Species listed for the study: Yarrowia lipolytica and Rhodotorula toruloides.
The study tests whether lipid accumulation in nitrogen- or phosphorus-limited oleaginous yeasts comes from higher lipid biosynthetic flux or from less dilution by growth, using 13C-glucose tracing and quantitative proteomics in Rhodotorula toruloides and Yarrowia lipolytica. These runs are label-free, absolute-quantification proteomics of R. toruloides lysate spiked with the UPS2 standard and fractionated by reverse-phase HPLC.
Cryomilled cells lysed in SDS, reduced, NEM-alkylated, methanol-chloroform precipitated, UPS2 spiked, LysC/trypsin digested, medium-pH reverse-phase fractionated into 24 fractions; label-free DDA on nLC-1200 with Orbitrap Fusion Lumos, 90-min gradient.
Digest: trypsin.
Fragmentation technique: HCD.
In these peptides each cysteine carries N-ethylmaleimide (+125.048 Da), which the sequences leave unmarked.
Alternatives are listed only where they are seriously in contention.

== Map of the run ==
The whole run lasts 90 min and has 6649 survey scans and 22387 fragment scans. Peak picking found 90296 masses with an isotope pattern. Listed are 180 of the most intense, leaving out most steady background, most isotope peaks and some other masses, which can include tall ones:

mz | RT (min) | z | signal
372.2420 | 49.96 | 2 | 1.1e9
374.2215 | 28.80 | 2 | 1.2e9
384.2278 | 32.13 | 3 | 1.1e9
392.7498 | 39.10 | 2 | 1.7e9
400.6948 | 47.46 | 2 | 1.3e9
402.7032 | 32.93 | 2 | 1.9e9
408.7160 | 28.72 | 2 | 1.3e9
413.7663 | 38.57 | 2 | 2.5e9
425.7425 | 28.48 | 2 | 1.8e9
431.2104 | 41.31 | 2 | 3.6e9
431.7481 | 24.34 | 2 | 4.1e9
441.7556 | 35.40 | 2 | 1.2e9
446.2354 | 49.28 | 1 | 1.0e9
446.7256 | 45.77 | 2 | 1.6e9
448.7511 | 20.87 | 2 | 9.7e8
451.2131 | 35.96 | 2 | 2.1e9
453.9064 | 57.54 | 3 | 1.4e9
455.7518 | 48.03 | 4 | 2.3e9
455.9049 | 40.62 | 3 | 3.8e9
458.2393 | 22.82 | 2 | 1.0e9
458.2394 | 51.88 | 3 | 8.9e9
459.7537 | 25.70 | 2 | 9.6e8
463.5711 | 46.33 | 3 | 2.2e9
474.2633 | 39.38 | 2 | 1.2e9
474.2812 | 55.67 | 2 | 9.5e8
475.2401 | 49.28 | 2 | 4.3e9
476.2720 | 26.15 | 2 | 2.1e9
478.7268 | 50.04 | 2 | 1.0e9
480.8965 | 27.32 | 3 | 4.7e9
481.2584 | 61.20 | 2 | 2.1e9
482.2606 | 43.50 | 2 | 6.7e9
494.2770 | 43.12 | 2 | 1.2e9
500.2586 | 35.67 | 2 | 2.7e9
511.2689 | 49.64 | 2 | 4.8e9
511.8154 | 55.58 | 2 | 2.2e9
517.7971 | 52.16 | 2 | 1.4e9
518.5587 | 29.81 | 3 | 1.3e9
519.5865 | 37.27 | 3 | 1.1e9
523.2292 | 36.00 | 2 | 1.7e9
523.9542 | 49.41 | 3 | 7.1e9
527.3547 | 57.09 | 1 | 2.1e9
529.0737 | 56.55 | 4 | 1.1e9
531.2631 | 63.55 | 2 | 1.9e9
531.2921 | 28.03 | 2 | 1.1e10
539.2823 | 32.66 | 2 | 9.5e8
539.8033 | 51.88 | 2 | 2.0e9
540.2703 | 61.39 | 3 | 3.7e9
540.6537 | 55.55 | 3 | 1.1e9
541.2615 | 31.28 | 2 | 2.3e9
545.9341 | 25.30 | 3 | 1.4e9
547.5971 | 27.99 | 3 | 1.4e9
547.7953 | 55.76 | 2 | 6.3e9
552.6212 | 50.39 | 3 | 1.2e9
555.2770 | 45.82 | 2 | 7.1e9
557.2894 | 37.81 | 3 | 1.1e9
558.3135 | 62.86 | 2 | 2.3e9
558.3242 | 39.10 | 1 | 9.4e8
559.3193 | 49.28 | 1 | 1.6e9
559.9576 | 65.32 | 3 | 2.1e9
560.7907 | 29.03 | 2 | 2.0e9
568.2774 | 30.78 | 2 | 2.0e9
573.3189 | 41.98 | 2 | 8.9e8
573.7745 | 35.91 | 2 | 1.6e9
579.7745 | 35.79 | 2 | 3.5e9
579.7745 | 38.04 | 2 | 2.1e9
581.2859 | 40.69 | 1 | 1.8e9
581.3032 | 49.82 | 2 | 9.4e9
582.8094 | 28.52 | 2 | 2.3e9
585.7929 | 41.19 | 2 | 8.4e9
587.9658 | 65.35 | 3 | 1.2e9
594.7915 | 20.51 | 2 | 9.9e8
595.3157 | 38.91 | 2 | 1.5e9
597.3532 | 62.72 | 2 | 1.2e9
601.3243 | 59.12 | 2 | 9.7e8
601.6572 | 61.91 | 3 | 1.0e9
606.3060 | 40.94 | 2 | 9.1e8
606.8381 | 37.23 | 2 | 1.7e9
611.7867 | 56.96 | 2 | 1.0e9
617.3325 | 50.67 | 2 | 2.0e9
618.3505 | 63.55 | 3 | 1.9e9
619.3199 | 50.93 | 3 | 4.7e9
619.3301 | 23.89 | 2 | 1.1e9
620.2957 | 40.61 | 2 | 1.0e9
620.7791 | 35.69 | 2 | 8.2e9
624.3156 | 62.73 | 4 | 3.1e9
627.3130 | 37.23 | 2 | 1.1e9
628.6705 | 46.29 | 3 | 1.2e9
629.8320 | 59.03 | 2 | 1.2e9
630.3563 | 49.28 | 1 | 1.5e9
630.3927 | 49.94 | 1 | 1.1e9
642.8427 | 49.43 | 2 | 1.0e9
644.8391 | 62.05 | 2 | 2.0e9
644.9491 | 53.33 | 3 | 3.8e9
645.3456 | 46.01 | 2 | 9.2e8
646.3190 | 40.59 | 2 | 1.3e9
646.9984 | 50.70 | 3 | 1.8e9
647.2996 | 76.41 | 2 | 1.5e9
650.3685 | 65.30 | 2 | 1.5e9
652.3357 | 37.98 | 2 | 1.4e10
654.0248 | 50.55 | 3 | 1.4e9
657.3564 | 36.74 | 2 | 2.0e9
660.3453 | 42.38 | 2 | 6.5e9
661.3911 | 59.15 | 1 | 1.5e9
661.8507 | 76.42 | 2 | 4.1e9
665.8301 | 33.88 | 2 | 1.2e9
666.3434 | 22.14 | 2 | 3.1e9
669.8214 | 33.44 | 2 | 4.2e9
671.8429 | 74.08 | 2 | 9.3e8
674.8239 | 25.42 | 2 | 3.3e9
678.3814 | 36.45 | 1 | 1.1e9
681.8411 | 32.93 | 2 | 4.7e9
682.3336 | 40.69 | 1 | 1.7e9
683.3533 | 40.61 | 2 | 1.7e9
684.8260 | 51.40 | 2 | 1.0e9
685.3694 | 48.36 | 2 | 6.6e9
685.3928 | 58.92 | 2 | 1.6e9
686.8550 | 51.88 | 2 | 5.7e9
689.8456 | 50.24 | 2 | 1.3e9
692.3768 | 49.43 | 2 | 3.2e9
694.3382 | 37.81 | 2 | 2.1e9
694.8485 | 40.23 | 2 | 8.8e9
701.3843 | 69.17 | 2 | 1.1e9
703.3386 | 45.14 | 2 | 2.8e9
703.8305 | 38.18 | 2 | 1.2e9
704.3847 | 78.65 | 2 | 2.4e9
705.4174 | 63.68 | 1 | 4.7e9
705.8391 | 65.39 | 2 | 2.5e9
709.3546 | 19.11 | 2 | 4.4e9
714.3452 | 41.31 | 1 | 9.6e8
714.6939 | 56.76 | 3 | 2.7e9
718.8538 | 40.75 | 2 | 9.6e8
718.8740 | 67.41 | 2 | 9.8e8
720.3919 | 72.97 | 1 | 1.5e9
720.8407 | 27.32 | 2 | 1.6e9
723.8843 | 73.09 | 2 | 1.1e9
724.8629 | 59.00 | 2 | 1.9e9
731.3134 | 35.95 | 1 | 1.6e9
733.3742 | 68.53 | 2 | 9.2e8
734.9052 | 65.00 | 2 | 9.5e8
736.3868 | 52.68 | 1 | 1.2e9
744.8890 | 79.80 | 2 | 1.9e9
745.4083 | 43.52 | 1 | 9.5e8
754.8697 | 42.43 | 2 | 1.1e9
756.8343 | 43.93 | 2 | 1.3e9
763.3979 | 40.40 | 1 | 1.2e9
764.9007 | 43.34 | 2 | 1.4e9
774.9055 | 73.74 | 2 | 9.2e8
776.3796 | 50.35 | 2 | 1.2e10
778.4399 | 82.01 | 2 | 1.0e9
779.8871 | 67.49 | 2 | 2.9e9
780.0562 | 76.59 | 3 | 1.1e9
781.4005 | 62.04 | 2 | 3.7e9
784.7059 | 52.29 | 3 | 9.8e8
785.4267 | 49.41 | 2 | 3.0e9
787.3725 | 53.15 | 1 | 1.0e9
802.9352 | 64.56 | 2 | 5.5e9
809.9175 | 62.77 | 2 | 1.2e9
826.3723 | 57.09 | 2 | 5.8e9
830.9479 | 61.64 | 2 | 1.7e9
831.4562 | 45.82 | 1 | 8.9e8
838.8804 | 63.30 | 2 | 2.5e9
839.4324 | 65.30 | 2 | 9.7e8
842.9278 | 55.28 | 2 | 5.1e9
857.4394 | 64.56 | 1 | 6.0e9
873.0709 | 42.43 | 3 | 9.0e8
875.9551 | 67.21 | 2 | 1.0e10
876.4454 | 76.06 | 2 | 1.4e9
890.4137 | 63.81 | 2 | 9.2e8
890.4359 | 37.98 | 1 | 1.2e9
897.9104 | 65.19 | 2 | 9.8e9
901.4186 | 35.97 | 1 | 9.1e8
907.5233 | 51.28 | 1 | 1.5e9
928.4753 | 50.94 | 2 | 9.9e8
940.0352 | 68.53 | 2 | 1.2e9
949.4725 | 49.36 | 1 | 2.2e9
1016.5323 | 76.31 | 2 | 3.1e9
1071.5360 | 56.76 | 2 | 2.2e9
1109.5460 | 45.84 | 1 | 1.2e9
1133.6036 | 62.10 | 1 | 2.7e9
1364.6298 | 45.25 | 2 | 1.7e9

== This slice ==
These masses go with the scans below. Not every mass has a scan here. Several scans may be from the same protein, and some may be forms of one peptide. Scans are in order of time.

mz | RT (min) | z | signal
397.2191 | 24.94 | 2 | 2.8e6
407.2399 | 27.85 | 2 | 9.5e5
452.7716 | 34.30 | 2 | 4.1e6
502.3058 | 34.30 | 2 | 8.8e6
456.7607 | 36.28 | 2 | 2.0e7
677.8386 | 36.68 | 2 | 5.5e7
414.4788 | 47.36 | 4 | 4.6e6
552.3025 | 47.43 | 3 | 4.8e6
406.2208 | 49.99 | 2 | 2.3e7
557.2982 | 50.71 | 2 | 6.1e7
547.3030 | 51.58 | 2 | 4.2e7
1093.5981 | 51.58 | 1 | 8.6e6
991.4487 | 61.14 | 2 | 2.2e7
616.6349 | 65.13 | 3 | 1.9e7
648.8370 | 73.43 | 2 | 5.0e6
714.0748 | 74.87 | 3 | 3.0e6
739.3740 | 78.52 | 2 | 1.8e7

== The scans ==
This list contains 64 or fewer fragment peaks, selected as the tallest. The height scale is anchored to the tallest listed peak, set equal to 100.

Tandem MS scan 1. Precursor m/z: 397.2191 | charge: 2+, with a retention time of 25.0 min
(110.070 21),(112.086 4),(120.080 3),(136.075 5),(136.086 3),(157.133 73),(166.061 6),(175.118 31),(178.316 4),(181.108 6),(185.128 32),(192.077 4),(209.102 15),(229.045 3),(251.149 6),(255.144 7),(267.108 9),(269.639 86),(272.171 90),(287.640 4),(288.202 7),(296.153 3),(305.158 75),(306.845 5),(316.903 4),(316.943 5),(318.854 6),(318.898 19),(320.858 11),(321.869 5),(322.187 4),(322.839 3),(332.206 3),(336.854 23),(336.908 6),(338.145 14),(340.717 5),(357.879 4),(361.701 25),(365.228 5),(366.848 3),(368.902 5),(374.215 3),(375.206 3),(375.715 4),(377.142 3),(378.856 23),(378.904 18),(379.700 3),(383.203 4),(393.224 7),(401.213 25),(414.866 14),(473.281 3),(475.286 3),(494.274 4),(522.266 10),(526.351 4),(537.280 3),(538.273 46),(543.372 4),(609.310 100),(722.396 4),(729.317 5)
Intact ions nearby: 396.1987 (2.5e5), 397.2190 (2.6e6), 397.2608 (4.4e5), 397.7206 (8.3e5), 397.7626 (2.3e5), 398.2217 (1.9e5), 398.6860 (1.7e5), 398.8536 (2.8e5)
Matches:
* ALAHEPR	confident
Marked peaks:
y5	609.310
y2	272.171
y4²⁺	269.639
y5²⁺	305.158
a2	157.133
y4	538.273
b2	185.128
y1	175.118
y6²⁺	361.701
y3	401.213
imm H	110.070
int(AH)	209.102
int(AHE)	338.145
b5	522.266
int(HE)	267.108
b4	393.224
y2-NH3	255.144
int(AH-CO)	181.108
a4	365.228
y6	722.396
int(LAH)	322.187
imm R-NH3	112.086
y3-H2O	383.203
a5	494.274
y5-H2O²⁺	296.153

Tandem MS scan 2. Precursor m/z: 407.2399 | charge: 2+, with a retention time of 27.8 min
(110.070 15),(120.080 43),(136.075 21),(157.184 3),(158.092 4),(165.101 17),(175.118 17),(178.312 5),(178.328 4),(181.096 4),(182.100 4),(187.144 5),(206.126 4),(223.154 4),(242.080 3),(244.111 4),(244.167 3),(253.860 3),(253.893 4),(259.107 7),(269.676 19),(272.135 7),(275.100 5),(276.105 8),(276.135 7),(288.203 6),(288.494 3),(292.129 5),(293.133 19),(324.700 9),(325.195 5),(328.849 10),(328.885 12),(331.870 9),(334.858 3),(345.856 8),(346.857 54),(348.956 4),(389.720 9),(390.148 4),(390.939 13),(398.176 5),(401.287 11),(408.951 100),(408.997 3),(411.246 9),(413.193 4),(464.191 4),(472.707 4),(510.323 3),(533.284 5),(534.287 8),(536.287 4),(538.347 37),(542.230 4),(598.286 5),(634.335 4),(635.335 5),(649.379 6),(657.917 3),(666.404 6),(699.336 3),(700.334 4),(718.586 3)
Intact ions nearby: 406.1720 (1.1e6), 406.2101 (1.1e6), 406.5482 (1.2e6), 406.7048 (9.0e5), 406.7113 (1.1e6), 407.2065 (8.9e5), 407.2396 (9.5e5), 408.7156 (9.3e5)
Matches:
* GAFHLLR	likely
Marked peaks:
imm F	120.080
y4	538.347
y4²⁺	269.676
y1	175.118
imm H	110.070
y3	401.287
b3	276.135
y2	288.203
y1-NH3	158.092
b4	413.193

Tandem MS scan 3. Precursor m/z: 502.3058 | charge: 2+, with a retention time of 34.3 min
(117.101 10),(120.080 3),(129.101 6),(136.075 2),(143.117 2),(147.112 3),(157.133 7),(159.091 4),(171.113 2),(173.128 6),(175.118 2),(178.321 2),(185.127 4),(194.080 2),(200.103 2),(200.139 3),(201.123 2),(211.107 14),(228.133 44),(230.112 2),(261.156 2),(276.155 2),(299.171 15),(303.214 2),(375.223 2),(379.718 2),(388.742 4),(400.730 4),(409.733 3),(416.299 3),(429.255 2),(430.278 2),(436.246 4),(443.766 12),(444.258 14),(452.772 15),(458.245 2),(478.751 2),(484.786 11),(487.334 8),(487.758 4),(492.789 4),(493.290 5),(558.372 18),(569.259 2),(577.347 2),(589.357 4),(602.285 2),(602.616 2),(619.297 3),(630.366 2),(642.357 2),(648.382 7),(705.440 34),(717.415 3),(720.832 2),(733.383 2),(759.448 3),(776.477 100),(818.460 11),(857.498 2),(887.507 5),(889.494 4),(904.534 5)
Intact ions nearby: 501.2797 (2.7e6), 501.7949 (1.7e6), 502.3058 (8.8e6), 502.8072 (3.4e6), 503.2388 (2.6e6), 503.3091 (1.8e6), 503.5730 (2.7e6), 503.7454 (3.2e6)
Matches:
* VQAFAALRK	confident
Marked peaks:
y7	776.477
b2	228.133
y6	705.440
y5	558.372
y8²⁺	452.772
b3	299.171
y8-NH3²⁺	444.258
b2-NH3	211.107
y4	487.334
int(AL-CO)	157.133
y1-H2O	129.101
y8-NH3	887.507
y8	904.534
y7²⁺	388.742
int(AL)	185.127
y1	147.112
y7-NH3	759.448
y3	416.299
imm F	120.080
a2	200.139
y2	303.214
b8	857.498
int(QA)	200.103
b8²⁺	429.255

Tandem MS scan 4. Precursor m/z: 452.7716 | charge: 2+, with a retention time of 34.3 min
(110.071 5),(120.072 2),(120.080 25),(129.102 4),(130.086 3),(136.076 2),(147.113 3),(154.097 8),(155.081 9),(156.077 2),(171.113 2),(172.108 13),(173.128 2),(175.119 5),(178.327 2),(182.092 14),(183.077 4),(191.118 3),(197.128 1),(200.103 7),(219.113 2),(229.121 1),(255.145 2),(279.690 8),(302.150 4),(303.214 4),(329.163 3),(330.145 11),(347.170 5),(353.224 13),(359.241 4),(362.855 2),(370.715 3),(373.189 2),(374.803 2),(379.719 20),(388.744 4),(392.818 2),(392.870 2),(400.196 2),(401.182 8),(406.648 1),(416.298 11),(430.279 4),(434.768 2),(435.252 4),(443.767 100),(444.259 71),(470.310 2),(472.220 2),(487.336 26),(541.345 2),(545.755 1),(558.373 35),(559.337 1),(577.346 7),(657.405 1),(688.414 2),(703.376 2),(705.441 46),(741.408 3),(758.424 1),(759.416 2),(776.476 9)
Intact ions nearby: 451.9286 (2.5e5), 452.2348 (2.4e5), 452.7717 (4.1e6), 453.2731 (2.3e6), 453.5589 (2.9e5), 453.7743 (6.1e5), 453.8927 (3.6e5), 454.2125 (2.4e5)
Compared with scan 3, this peptide measures about 99.07 Da lighter. The two peak together, so the shorter may have broken off the longer in the ion source. Recurring here: that scan's y1, y2, y3, y4, y5, y6, y7 and y7²⁺. Shifted by that mass, divided by the ion's charge: scan 3's b3 to 200.103 (b2 here), b8 to 758.424 (b7 here), b8²⁺ to 379.719 (b7²⁺ here).
Matches:
* QAFAALRK	confident
Marked peaks:
precursor-H2O²⁺	443.767
precursor-NH3²⁺	444.259
y6	705.441
y5	558.373
y4	487.336
imm F	120.080
b7²⁺	379.719
b2-H2O	182.092
a2	172.108
y6²⁺	353.224
y3	416.298
b3-NH3	330.145
y7	776.476
b4-NH3	401.182
y5²⁺	279.690
b2	200.103
b3	347.170
y7²⁺	388.744
b2-NH3	183.077
y1-H2O	129.102
y2	303.214
y1	147.113
b7-H2O²⁺	370.715
int(AF-CO)	191.118
b3-H2O	329.163
b7-NH3	741.408
y1-NH3	130.086
b5-NH3	472.220
int(AF)	219.113
y5-NH3	541.345
y4-NH3	470.310
b4-H2O	400.196
y6-NH3	688.414
b7	758.424

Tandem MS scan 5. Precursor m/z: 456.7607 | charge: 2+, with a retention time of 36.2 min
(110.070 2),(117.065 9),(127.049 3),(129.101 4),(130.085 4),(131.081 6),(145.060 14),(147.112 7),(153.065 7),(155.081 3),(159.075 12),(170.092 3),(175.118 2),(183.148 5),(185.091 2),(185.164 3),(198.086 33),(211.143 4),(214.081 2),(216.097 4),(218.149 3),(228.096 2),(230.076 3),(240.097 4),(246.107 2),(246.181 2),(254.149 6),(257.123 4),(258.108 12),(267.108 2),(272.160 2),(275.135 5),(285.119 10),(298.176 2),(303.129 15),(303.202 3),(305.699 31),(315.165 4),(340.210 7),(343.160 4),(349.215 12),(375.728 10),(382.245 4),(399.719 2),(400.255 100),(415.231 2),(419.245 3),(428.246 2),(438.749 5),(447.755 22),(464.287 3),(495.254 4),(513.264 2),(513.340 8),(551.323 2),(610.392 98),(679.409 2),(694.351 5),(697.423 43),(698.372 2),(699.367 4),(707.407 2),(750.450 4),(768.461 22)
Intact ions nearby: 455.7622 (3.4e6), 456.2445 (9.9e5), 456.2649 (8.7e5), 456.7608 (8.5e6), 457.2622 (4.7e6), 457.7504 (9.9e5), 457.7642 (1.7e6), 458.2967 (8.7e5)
Matches:
* GSASPIPGVK	confident
Marked peaks:
y4	400.255
y6	610.392
y7	697.423
b3-H2O	198.086
y6²⁺	305.699
y8	768.461
precursor-H2O²⁺	447.755
b4	303.129
b2	145.060
int(SA)	159.075
y7²⁺	349.215
b4-H2O	285.119
y8-H2O²⁺	375.728
a2	117.065
y5	513.340
y1	147.112
y7-H2O²⁺	340.210
int(PGV)	254.149
int(SA-CO)	131.081
int(PI-CO)	183.148
a4	275.135
y1-H2O	129.101
y8-H2O	750.450
int(SASP)	343.160
b3	216.097
b6-H2O	495.254
int(PI)	211.143
y1-NH3	130.085
y4-H2O	382.245
int(PG)	155.081
int(PIPGV)	464.287
y3	303.202
y9-H2O²⁺	419.245
b2-H2O	127.049
y2	246.181
int(SP)	185.091
int(SAS)	246.107
y7-H2O	679.409
b6	513.264
y9²⁺	428.246
int(SAS-H2O)	228.096
int(SPI)	298.176

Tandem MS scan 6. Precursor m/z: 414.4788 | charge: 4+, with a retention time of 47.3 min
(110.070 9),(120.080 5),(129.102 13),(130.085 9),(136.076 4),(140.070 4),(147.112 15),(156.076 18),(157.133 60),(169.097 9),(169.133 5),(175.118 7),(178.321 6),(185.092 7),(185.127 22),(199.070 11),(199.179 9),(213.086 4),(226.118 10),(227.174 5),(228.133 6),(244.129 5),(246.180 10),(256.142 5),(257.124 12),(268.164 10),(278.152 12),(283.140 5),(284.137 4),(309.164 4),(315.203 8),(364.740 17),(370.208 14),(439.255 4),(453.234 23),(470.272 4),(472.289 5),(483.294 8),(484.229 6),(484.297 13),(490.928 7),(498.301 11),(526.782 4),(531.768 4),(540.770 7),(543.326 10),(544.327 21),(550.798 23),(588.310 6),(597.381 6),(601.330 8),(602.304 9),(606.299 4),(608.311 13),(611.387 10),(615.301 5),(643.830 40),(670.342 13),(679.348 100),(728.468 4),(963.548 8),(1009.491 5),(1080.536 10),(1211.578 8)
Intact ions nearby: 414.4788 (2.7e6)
Matches:
* LAIAADHSLRESIMK	confident
Marked peaks:
y12²⁺	679.348
a2	157.133
y11²⁺	643.830
y12³⁺	453.234
y9²⁺	550.798
b2	185.127
y1	147.112
y12-H2O²⁺	670.342
y10²⁺	608.311
y1-H2O	129.102
y2	278.152
y1-NH3	130.085
imm H	110.070
y13³⁺	490.928

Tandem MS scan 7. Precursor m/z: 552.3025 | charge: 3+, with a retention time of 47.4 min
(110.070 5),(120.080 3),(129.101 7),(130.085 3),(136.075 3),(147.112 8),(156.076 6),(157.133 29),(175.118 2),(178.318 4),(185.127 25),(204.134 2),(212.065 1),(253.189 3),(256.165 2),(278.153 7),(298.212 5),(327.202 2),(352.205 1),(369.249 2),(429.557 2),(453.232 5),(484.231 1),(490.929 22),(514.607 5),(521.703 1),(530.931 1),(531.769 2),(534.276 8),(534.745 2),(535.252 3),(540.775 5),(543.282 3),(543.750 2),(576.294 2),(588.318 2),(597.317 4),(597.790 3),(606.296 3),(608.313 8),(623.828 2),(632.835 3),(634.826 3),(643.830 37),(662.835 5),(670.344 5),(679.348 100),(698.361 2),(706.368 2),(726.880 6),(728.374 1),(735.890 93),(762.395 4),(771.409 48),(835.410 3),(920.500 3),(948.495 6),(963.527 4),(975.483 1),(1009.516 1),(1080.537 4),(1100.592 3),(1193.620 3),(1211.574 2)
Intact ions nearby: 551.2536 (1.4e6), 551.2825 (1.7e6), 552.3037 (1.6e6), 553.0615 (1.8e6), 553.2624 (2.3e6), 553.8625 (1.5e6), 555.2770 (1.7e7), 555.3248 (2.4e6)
Same neutral mass as scan 6, at another charge and at about the same time. Recurring here: scan 6's b2, y1, y2, y10²⁺, y11²⁺, y12²⁺, y12³⁺ and y13³⁺.
Matches:
* LAIAADHSLRESIMK	confident
Marked peaks:
y12²⁺	679.348
y13²⁺	735.890
y14²⁺	771.409
y11²⁺	643.830
a2	157.133
b2	185.127
y13³⁺	490.929
y10²⁺	608.313
y1	147.112
y1-H2O	129.101
y2	278.153
y13-H2O²⁺	726.880
y12³⁺	453.232
b3	298.212
y14³⁺	514.607
y12-H2O²⁺	670.344
imm H	110.070
y8	963.527
y14-H2O²⁺	762.395
y9	1100.592
y1-NH3	130.085
y11-H2O²⁺	634.826
b12²⁺	632.835
b4	369.249
int(AIA)	256.165
int(AIAA)	327.202
b12-H2O²⁺	623.828

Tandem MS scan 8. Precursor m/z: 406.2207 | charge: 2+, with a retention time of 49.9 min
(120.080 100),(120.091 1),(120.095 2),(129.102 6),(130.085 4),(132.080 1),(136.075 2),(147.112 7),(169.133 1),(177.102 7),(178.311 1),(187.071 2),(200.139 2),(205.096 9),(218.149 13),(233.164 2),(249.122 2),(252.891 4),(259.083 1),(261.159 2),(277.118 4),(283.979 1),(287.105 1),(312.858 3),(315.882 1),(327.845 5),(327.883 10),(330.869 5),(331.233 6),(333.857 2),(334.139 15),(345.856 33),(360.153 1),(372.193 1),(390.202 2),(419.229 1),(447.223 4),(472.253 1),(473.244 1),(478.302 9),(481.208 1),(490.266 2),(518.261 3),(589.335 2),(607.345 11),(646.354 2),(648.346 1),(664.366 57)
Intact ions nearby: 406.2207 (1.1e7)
Matches:
* FGEFLAK	confident
Marked peaks:
imm F	120.080
y6	664.366
b3	334.139
y2	218.149
y5	607.345
y4	478.302
b2	205.096
a2	177.102
y1	147.112
y3	331.233
y1-H2O	129.102
y1-NH3	130.085
int(EF)	277.118
int(GEFL)	447.223
int(EF-CO)	249.122
y2-H2O	200.139
y6-H2O	646.354
y5-H2O	589.335
int(FL)	261.159
int(GE)	187.071
int(FL-CO)	233.164
int(EFL)	390.202
b4	481.208
int(EFL-H2O)	372.193

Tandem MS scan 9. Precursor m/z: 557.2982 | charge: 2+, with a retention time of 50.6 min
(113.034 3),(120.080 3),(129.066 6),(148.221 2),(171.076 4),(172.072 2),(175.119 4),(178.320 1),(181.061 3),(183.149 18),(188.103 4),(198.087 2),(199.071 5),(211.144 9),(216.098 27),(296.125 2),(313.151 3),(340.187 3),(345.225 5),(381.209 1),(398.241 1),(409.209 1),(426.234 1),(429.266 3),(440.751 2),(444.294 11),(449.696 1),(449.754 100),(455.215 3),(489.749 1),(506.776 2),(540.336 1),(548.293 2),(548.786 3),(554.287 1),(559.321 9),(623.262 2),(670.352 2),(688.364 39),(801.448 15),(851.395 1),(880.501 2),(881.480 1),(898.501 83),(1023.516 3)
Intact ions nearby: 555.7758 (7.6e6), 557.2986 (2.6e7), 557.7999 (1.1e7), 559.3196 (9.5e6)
Matches:
* TNPIEDVGIR	confident
Marked peaks:
y8²⁺	449.754
y8	898.501
y6	688.364
b2	216.098
int(PI-CO)	183.149
y7	801.448
y4	444.294
y5	559.321
int(PI)	211.144
y3	345.225
b2-NH3	199.071
y1	175.119
a2	188.103
int(PIED)	455.215
b3	313.151
int(PIE)	340.187
precursor-NH3²⁺	548.786
y9²⁺	506.776
b2-H2O	198.087
precursor-H2O²⁺	548.293
b3-NH3	296.125
y8-H2O²⁺	440.751
y6-H2O	670.352
a4	398.241
b4-NH3	409.209
y8-NH3	881.480
int(PIEDV)	554.287
b4	426.234

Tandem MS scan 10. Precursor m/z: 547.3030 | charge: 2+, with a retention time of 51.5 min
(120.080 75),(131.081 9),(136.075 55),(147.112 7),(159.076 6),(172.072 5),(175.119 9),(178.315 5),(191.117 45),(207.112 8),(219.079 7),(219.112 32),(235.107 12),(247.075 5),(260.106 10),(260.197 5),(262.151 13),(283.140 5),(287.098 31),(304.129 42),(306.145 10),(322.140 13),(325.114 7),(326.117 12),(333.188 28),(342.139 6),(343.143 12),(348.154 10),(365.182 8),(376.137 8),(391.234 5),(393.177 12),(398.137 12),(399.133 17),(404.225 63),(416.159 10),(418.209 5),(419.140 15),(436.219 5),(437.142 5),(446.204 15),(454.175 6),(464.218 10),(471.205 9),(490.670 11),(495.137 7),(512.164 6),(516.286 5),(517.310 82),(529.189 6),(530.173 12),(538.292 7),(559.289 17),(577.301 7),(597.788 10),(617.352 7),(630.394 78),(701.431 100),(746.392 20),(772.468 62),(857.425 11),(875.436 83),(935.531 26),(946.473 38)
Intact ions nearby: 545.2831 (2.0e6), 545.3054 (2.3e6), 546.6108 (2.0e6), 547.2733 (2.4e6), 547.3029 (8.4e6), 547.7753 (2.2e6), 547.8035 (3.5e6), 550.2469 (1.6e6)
Matches:
* GTYAALLAASR	confident
Marked peaks:
y7	701.431
y5	517.310
y6	630.394
y4	404.225
y8	772.468
imm Y	136.075
b3-H2O	304.129
y3	333.188
y9	935.531
b6-H2O	559.289
b5-H2O	446.204
b3	322.140
y2	262.151
b4	393.177
int(YA)	235.107
b5	464.218
int(YAA)	306.145
y1	175.119
a2	131.081
int(YA-CO)	207.112
a4	365.182
b6	577.301
b2	159.076
a5	436.219
Apparently also in the isolation window: FAEEDELLK/2 at m/z 547.27, with y1 147.112, b2 219.112, y2 260.197, b3 348.154, y5 617.352, y6 746.392, y7 875.436, y8 946.473

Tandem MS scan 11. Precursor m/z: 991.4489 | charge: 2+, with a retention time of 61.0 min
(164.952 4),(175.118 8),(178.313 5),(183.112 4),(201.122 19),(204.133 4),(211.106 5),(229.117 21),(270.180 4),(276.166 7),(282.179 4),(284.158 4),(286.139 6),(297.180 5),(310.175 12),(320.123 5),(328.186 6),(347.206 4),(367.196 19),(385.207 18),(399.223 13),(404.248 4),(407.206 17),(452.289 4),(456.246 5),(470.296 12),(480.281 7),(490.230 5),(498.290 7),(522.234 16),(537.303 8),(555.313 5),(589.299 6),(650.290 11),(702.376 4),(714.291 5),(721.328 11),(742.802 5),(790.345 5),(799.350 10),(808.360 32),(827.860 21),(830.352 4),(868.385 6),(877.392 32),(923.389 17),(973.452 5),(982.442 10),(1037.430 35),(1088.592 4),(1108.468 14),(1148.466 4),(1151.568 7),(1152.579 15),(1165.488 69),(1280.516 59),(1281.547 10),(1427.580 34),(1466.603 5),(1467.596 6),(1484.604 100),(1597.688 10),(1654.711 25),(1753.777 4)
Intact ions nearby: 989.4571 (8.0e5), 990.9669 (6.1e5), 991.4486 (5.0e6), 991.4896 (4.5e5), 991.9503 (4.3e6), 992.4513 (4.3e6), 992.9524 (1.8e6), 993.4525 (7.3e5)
Matches:
* EVVGLGFDGANDSAQDMTR	confident
Marked peaks:
y14	1484.604
y11	1165.488
y12	1280.516
y9	1037.430
y13	1427.580
y17²⁺	877.392
y7	808.360
y16	1654.711
b2	229.117
y16²⁺	827.860
a2	201.122
b4-H2O	367.196
b4	385.207
y8	923.389
y3	407.206
y4	522.234
y10	1108.468
b3-H2O	310.175
a5	470.296
y5	650.290
y6	721.328
y15	1597.688
y15²⁺	799.350
precursor-H2O²⁺	982.442
b6-H2O	537.303
y1	175.118
b5	498.290
y2	276.166
b5-H2O	480.281
y14-H2O M+1	1467.596
b3	328.186
y17-H2O²⁺	868.385
y13²⁺	714.291
b2-H2O	211.106
b6	555.313
y7-H2O	790.345
int(GFD)	320.123
y14²⁺	742.802
y14-H2O	1466.603
y17	1753.777
y11-NH3	1148.466
int(VGL)	270.180
b7	702.376

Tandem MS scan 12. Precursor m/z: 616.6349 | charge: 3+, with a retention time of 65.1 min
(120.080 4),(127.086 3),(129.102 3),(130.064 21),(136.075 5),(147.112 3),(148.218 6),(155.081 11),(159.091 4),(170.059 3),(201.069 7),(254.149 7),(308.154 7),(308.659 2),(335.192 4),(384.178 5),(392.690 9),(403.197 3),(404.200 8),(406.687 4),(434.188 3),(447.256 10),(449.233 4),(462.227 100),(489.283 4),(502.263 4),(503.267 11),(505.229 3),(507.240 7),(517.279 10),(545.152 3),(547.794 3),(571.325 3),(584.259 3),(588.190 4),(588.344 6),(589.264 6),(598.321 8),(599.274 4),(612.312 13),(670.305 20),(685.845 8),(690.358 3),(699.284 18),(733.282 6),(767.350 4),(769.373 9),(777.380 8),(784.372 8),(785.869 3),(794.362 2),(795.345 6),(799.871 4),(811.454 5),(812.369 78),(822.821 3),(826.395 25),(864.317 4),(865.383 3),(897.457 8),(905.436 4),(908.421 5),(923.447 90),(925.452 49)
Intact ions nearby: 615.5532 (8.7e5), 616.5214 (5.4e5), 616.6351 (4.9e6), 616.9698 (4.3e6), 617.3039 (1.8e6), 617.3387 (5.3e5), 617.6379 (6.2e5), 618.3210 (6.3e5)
Matches:
* GANHGFDLIPGVYGDSTK	confident
Marked peaks:
y9²⁺	462.227
y9	923.447
b8	812.369
b9	925.452
y8	826.395
y6	670.305
b7	699.284
int(PG)	155.081
y7	769.373
a9	897.457
a8	784.372
y5	507.240
int(PGV)	254.149
b8-NH3	795.345
int(PGVYGD)	589.264
b9-NH3	908.421
imm Y	136.075
y9-H2O	905.436
y3	335.192
imm F	120.080
b8²⁺	406.687
y1	147.112
int(PG-CO)	127.086
b6	584.259
y1-H2O	129.102
b8-H2O	794.362

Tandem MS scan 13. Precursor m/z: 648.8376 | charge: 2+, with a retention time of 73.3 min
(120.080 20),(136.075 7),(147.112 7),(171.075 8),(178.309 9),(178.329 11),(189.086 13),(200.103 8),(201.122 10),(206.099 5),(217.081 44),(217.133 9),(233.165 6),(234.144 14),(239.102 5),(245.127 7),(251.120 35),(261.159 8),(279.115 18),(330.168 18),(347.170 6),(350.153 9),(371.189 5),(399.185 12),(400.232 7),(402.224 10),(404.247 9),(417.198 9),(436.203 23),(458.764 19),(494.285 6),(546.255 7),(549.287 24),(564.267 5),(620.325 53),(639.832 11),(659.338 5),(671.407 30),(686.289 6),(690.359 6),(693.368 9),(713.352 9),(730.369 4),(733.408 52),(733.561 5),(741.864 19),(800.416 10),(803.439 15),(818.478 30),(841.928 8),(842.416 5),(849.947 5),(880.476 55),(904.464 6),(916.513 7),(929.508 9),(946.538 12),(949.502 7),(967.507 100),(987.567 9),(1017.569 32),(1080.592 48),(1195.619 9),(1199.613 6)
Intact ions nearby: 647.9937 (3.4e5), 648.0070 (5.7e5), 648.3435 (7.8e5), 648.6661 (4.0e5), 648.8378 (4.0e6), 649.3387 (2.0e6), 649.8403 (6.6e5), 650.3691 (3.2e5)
Matches:
* TDLSFLALSDSK	confident
Marked peaks:
y9	967.507
y8	880.476
y6	620.325
y7	733.408
y10	1080.592
b2	217.081
y5	549.287
y4	436.203
imm F	120.080
b3	330.168
y2	234.144
a2	189.086
b4-H2O	399.185
precursor-H2O²⁺	639.832
int(LS)	201.122
b4	417.198
y11	1195.619
int(FL)	261.159
y1	147.112
y9-H2O	949.502
b5-H2O	546.255
int(FL-CO)	233.165
b6-H2O	659.338
b5	564.267
b7-H2O	730.369
Apparently also in the isolation window: MFAQFGPIGSIK/2 at m/z 648.34, with b2 279.115, b3 350.153, y4 404.247, y7 671.407, y8 818.478, y9 946.538, y10 1017.569

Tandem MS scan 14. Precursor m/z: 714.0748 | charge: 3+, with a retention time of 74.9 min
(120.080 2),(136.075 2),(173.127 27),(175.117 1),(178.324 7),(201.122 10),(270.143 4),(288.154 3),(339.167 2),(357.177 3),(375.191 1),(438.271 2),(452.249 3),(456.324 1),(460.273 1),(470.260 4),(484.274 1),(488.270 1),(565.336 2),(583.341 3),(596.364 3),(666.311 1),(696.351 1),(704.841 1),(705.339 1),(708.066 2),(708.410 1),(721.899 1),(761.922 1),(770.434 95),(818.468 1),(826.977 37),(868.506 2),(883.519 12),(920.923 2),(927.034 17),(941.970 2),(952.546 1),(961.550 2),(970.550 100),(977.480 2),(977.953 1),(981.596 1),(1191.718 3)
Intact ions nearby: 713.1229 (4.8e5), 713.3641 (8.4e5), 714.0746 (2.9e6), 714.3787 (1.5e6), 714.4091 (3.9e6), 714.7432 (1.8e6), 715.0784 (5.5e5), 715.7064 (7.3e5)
Matches:
* TVSSLLPSTVGYRPLPSLPR	probable
Marked peaks:
y18²⁺	970.550
y14²⁺	770.434
y15²⁺	826.977
a2	173.127
y17²⁺	927.034
y16²⁺	883.519
b2	201.122
b5-H2O	470.260
b3-H2O	270.143
b6-H2O	583.341
b4-H2O	357.177
b3	288.154
y18-H2O²⁺	961.550
imm Y	136.075
precursor-H2O³⁺	708.066
b5	488.270
y15-NH3²⁺	818.468
y14-NH3²⁺	761.922
y1	175.117
a5	460.273
b4	375.191

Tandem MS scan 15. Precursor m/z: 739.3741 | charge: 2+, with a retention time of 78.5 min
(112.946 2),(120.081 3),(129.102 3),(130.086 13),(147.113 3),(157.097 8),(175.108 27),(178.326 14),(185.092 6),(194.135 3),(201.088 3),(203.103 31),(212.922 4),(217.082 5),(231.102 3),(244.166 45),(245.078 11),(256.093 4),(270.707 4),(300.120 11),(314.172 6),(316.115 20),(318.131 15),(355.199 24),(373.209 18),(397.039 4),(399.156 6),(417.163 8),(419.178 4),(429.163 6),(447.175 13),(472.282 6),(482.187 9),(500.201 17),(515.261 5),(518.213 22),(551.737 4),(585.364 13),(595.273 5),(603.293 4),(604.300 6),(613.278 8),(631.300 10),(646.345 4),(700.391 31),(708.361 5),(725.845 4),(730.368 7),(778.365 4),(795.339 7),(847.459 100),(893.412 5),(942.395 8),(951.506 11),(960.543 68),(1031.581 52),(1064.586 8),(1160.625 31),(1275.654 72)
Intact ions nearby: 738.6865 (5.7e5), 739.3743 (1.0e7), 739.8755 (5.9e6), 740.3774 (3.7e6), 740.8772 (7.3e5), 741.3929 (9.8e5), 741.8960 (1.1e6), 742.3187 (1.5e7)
Matches:
* TTDEAIFDLVEPK	confident
Marked peaks:
y7	847.459
y11	1275.654
y8	960.543
y9	1031.581
y2	244.166
b2	203.103
y6	700.391
y10	1160.625
a2	175.108
y3-H2O	355.199
b5	518.213
int(DEA)	316.115
y3	373.209
b5-H2O	500.201
b3	318.131
b4	447.175
y1-NH3	130.086
y5	585.364
b3-H2O	300.120
int(DE)	245.078
b6	631.300
int(TDEA)	417.163
precursor-H2O²⁺	730.368
b2-H2O	185.092
b4-H2O	429.163
y4	472.282
int(EAI)	314.172
int(TD)	217.082
b7	778.365
a4	419.178
int(EA)	201.088
imm F	120.081
y1-H2O	129.102
y1	147.113

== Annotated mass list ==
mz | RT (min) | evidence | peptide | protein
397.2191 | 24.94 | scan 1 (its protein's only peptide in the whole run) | ALAHEPR | Alpha/Beta hydrolase fold (A0A0K3CRF1) (rests on one peptide)
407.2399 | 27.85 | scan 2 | GAFHLLR (uncertain) | a variant or close relative of Bifunctional lycopene cyclase/phytoene synthase (A0A2T0AHN0), if the peptide is right
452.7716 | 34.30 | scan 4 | QAFAALRK | Noc2p family-domain containing protein (A0A2T0A224)
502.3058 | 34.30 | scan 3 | VQAFAALRK | Noc2p family-domain containing protein (A0A2T0A224)
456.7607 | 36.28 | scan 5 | GSASPIPGVK | FGENESH: predicted gene_7.283 protein (A0A0K3CHE9)
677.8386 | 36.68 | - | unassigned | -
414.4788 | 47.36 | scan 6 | LAIAADHSLRESIMK | Noc2p family-domain containing protein (A0A2T0A224)
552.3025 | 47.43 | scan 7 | LAIAADHSLRESIMK | Noc2p family-domain containing protein (A0A2T0A224)
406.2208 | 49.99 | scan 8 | FGEFLAK | Transport protein Avl9-domain containing protein (A0A0K3CJU6)
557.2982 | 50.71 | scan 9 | TNPIEDVGIR | Transport protein Avl9-domain containing protein (A0A0K3CJU6)
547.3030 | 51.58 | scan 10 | GTYAALLAASR | Noc2p family-domain containing protein (A0A2T0A224)
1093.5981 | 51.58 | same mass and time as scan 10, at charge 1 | GTYAALLAASR | Noc2p family-domain containing protein (A0A2T0A224)
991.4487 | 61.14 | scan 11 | EVVGLGFDGANDSAQDMTR | FGENESH: predicted gene_7.283 protein (A0A0K3CHE9)
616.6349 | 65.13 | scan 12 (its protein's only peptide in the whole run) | GANHGFDLIPGVYGDSTK | RHTO0S12e06304g1_1 (A0A061B9G6) (rests on one peptide)
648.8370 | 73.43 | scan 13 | TDLSFLALSDSK | Bifunctional lycopene cyclase/phytoene synthase (A0A2T0AHN0)
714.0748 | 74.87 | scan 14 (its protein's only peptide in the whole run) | TVSSLLPSTVGYRPLPSLPR | Proteophosphoglycan 5 (A0A0K3CPD8) (rests on one peptide)
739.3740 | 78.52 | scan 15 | TTDEAIFDLVEPK | Transport protein Avl9-domain containing protein (A0A0K3CJU6)

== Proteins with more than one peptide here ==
- Scans 3, 4, 6, 7 and 10: 4 peptides of Noc2p family-domain containing protein (AAT19DRAFT_9384, A0A2T0A224). These scans cover residues 370-404 of its 717 residues.
- Scans 5 and 11: 2 peptides of FGENESH: predicted gene_7.283 protein (FGENESH: predicted gene_7.283, A0A0K3CHE9). These scans cover residues 524-542 and 611-620 of its 821 residues.
- Scans 8, 9 and 15: 3 peptides of Transport protein Avl9-domain containing protein (FGENESH: predicted gene_6.254, A0A0K3CJU6). These scans cover residues 566-572, 615-627 and 634-643 of its 1002 residues.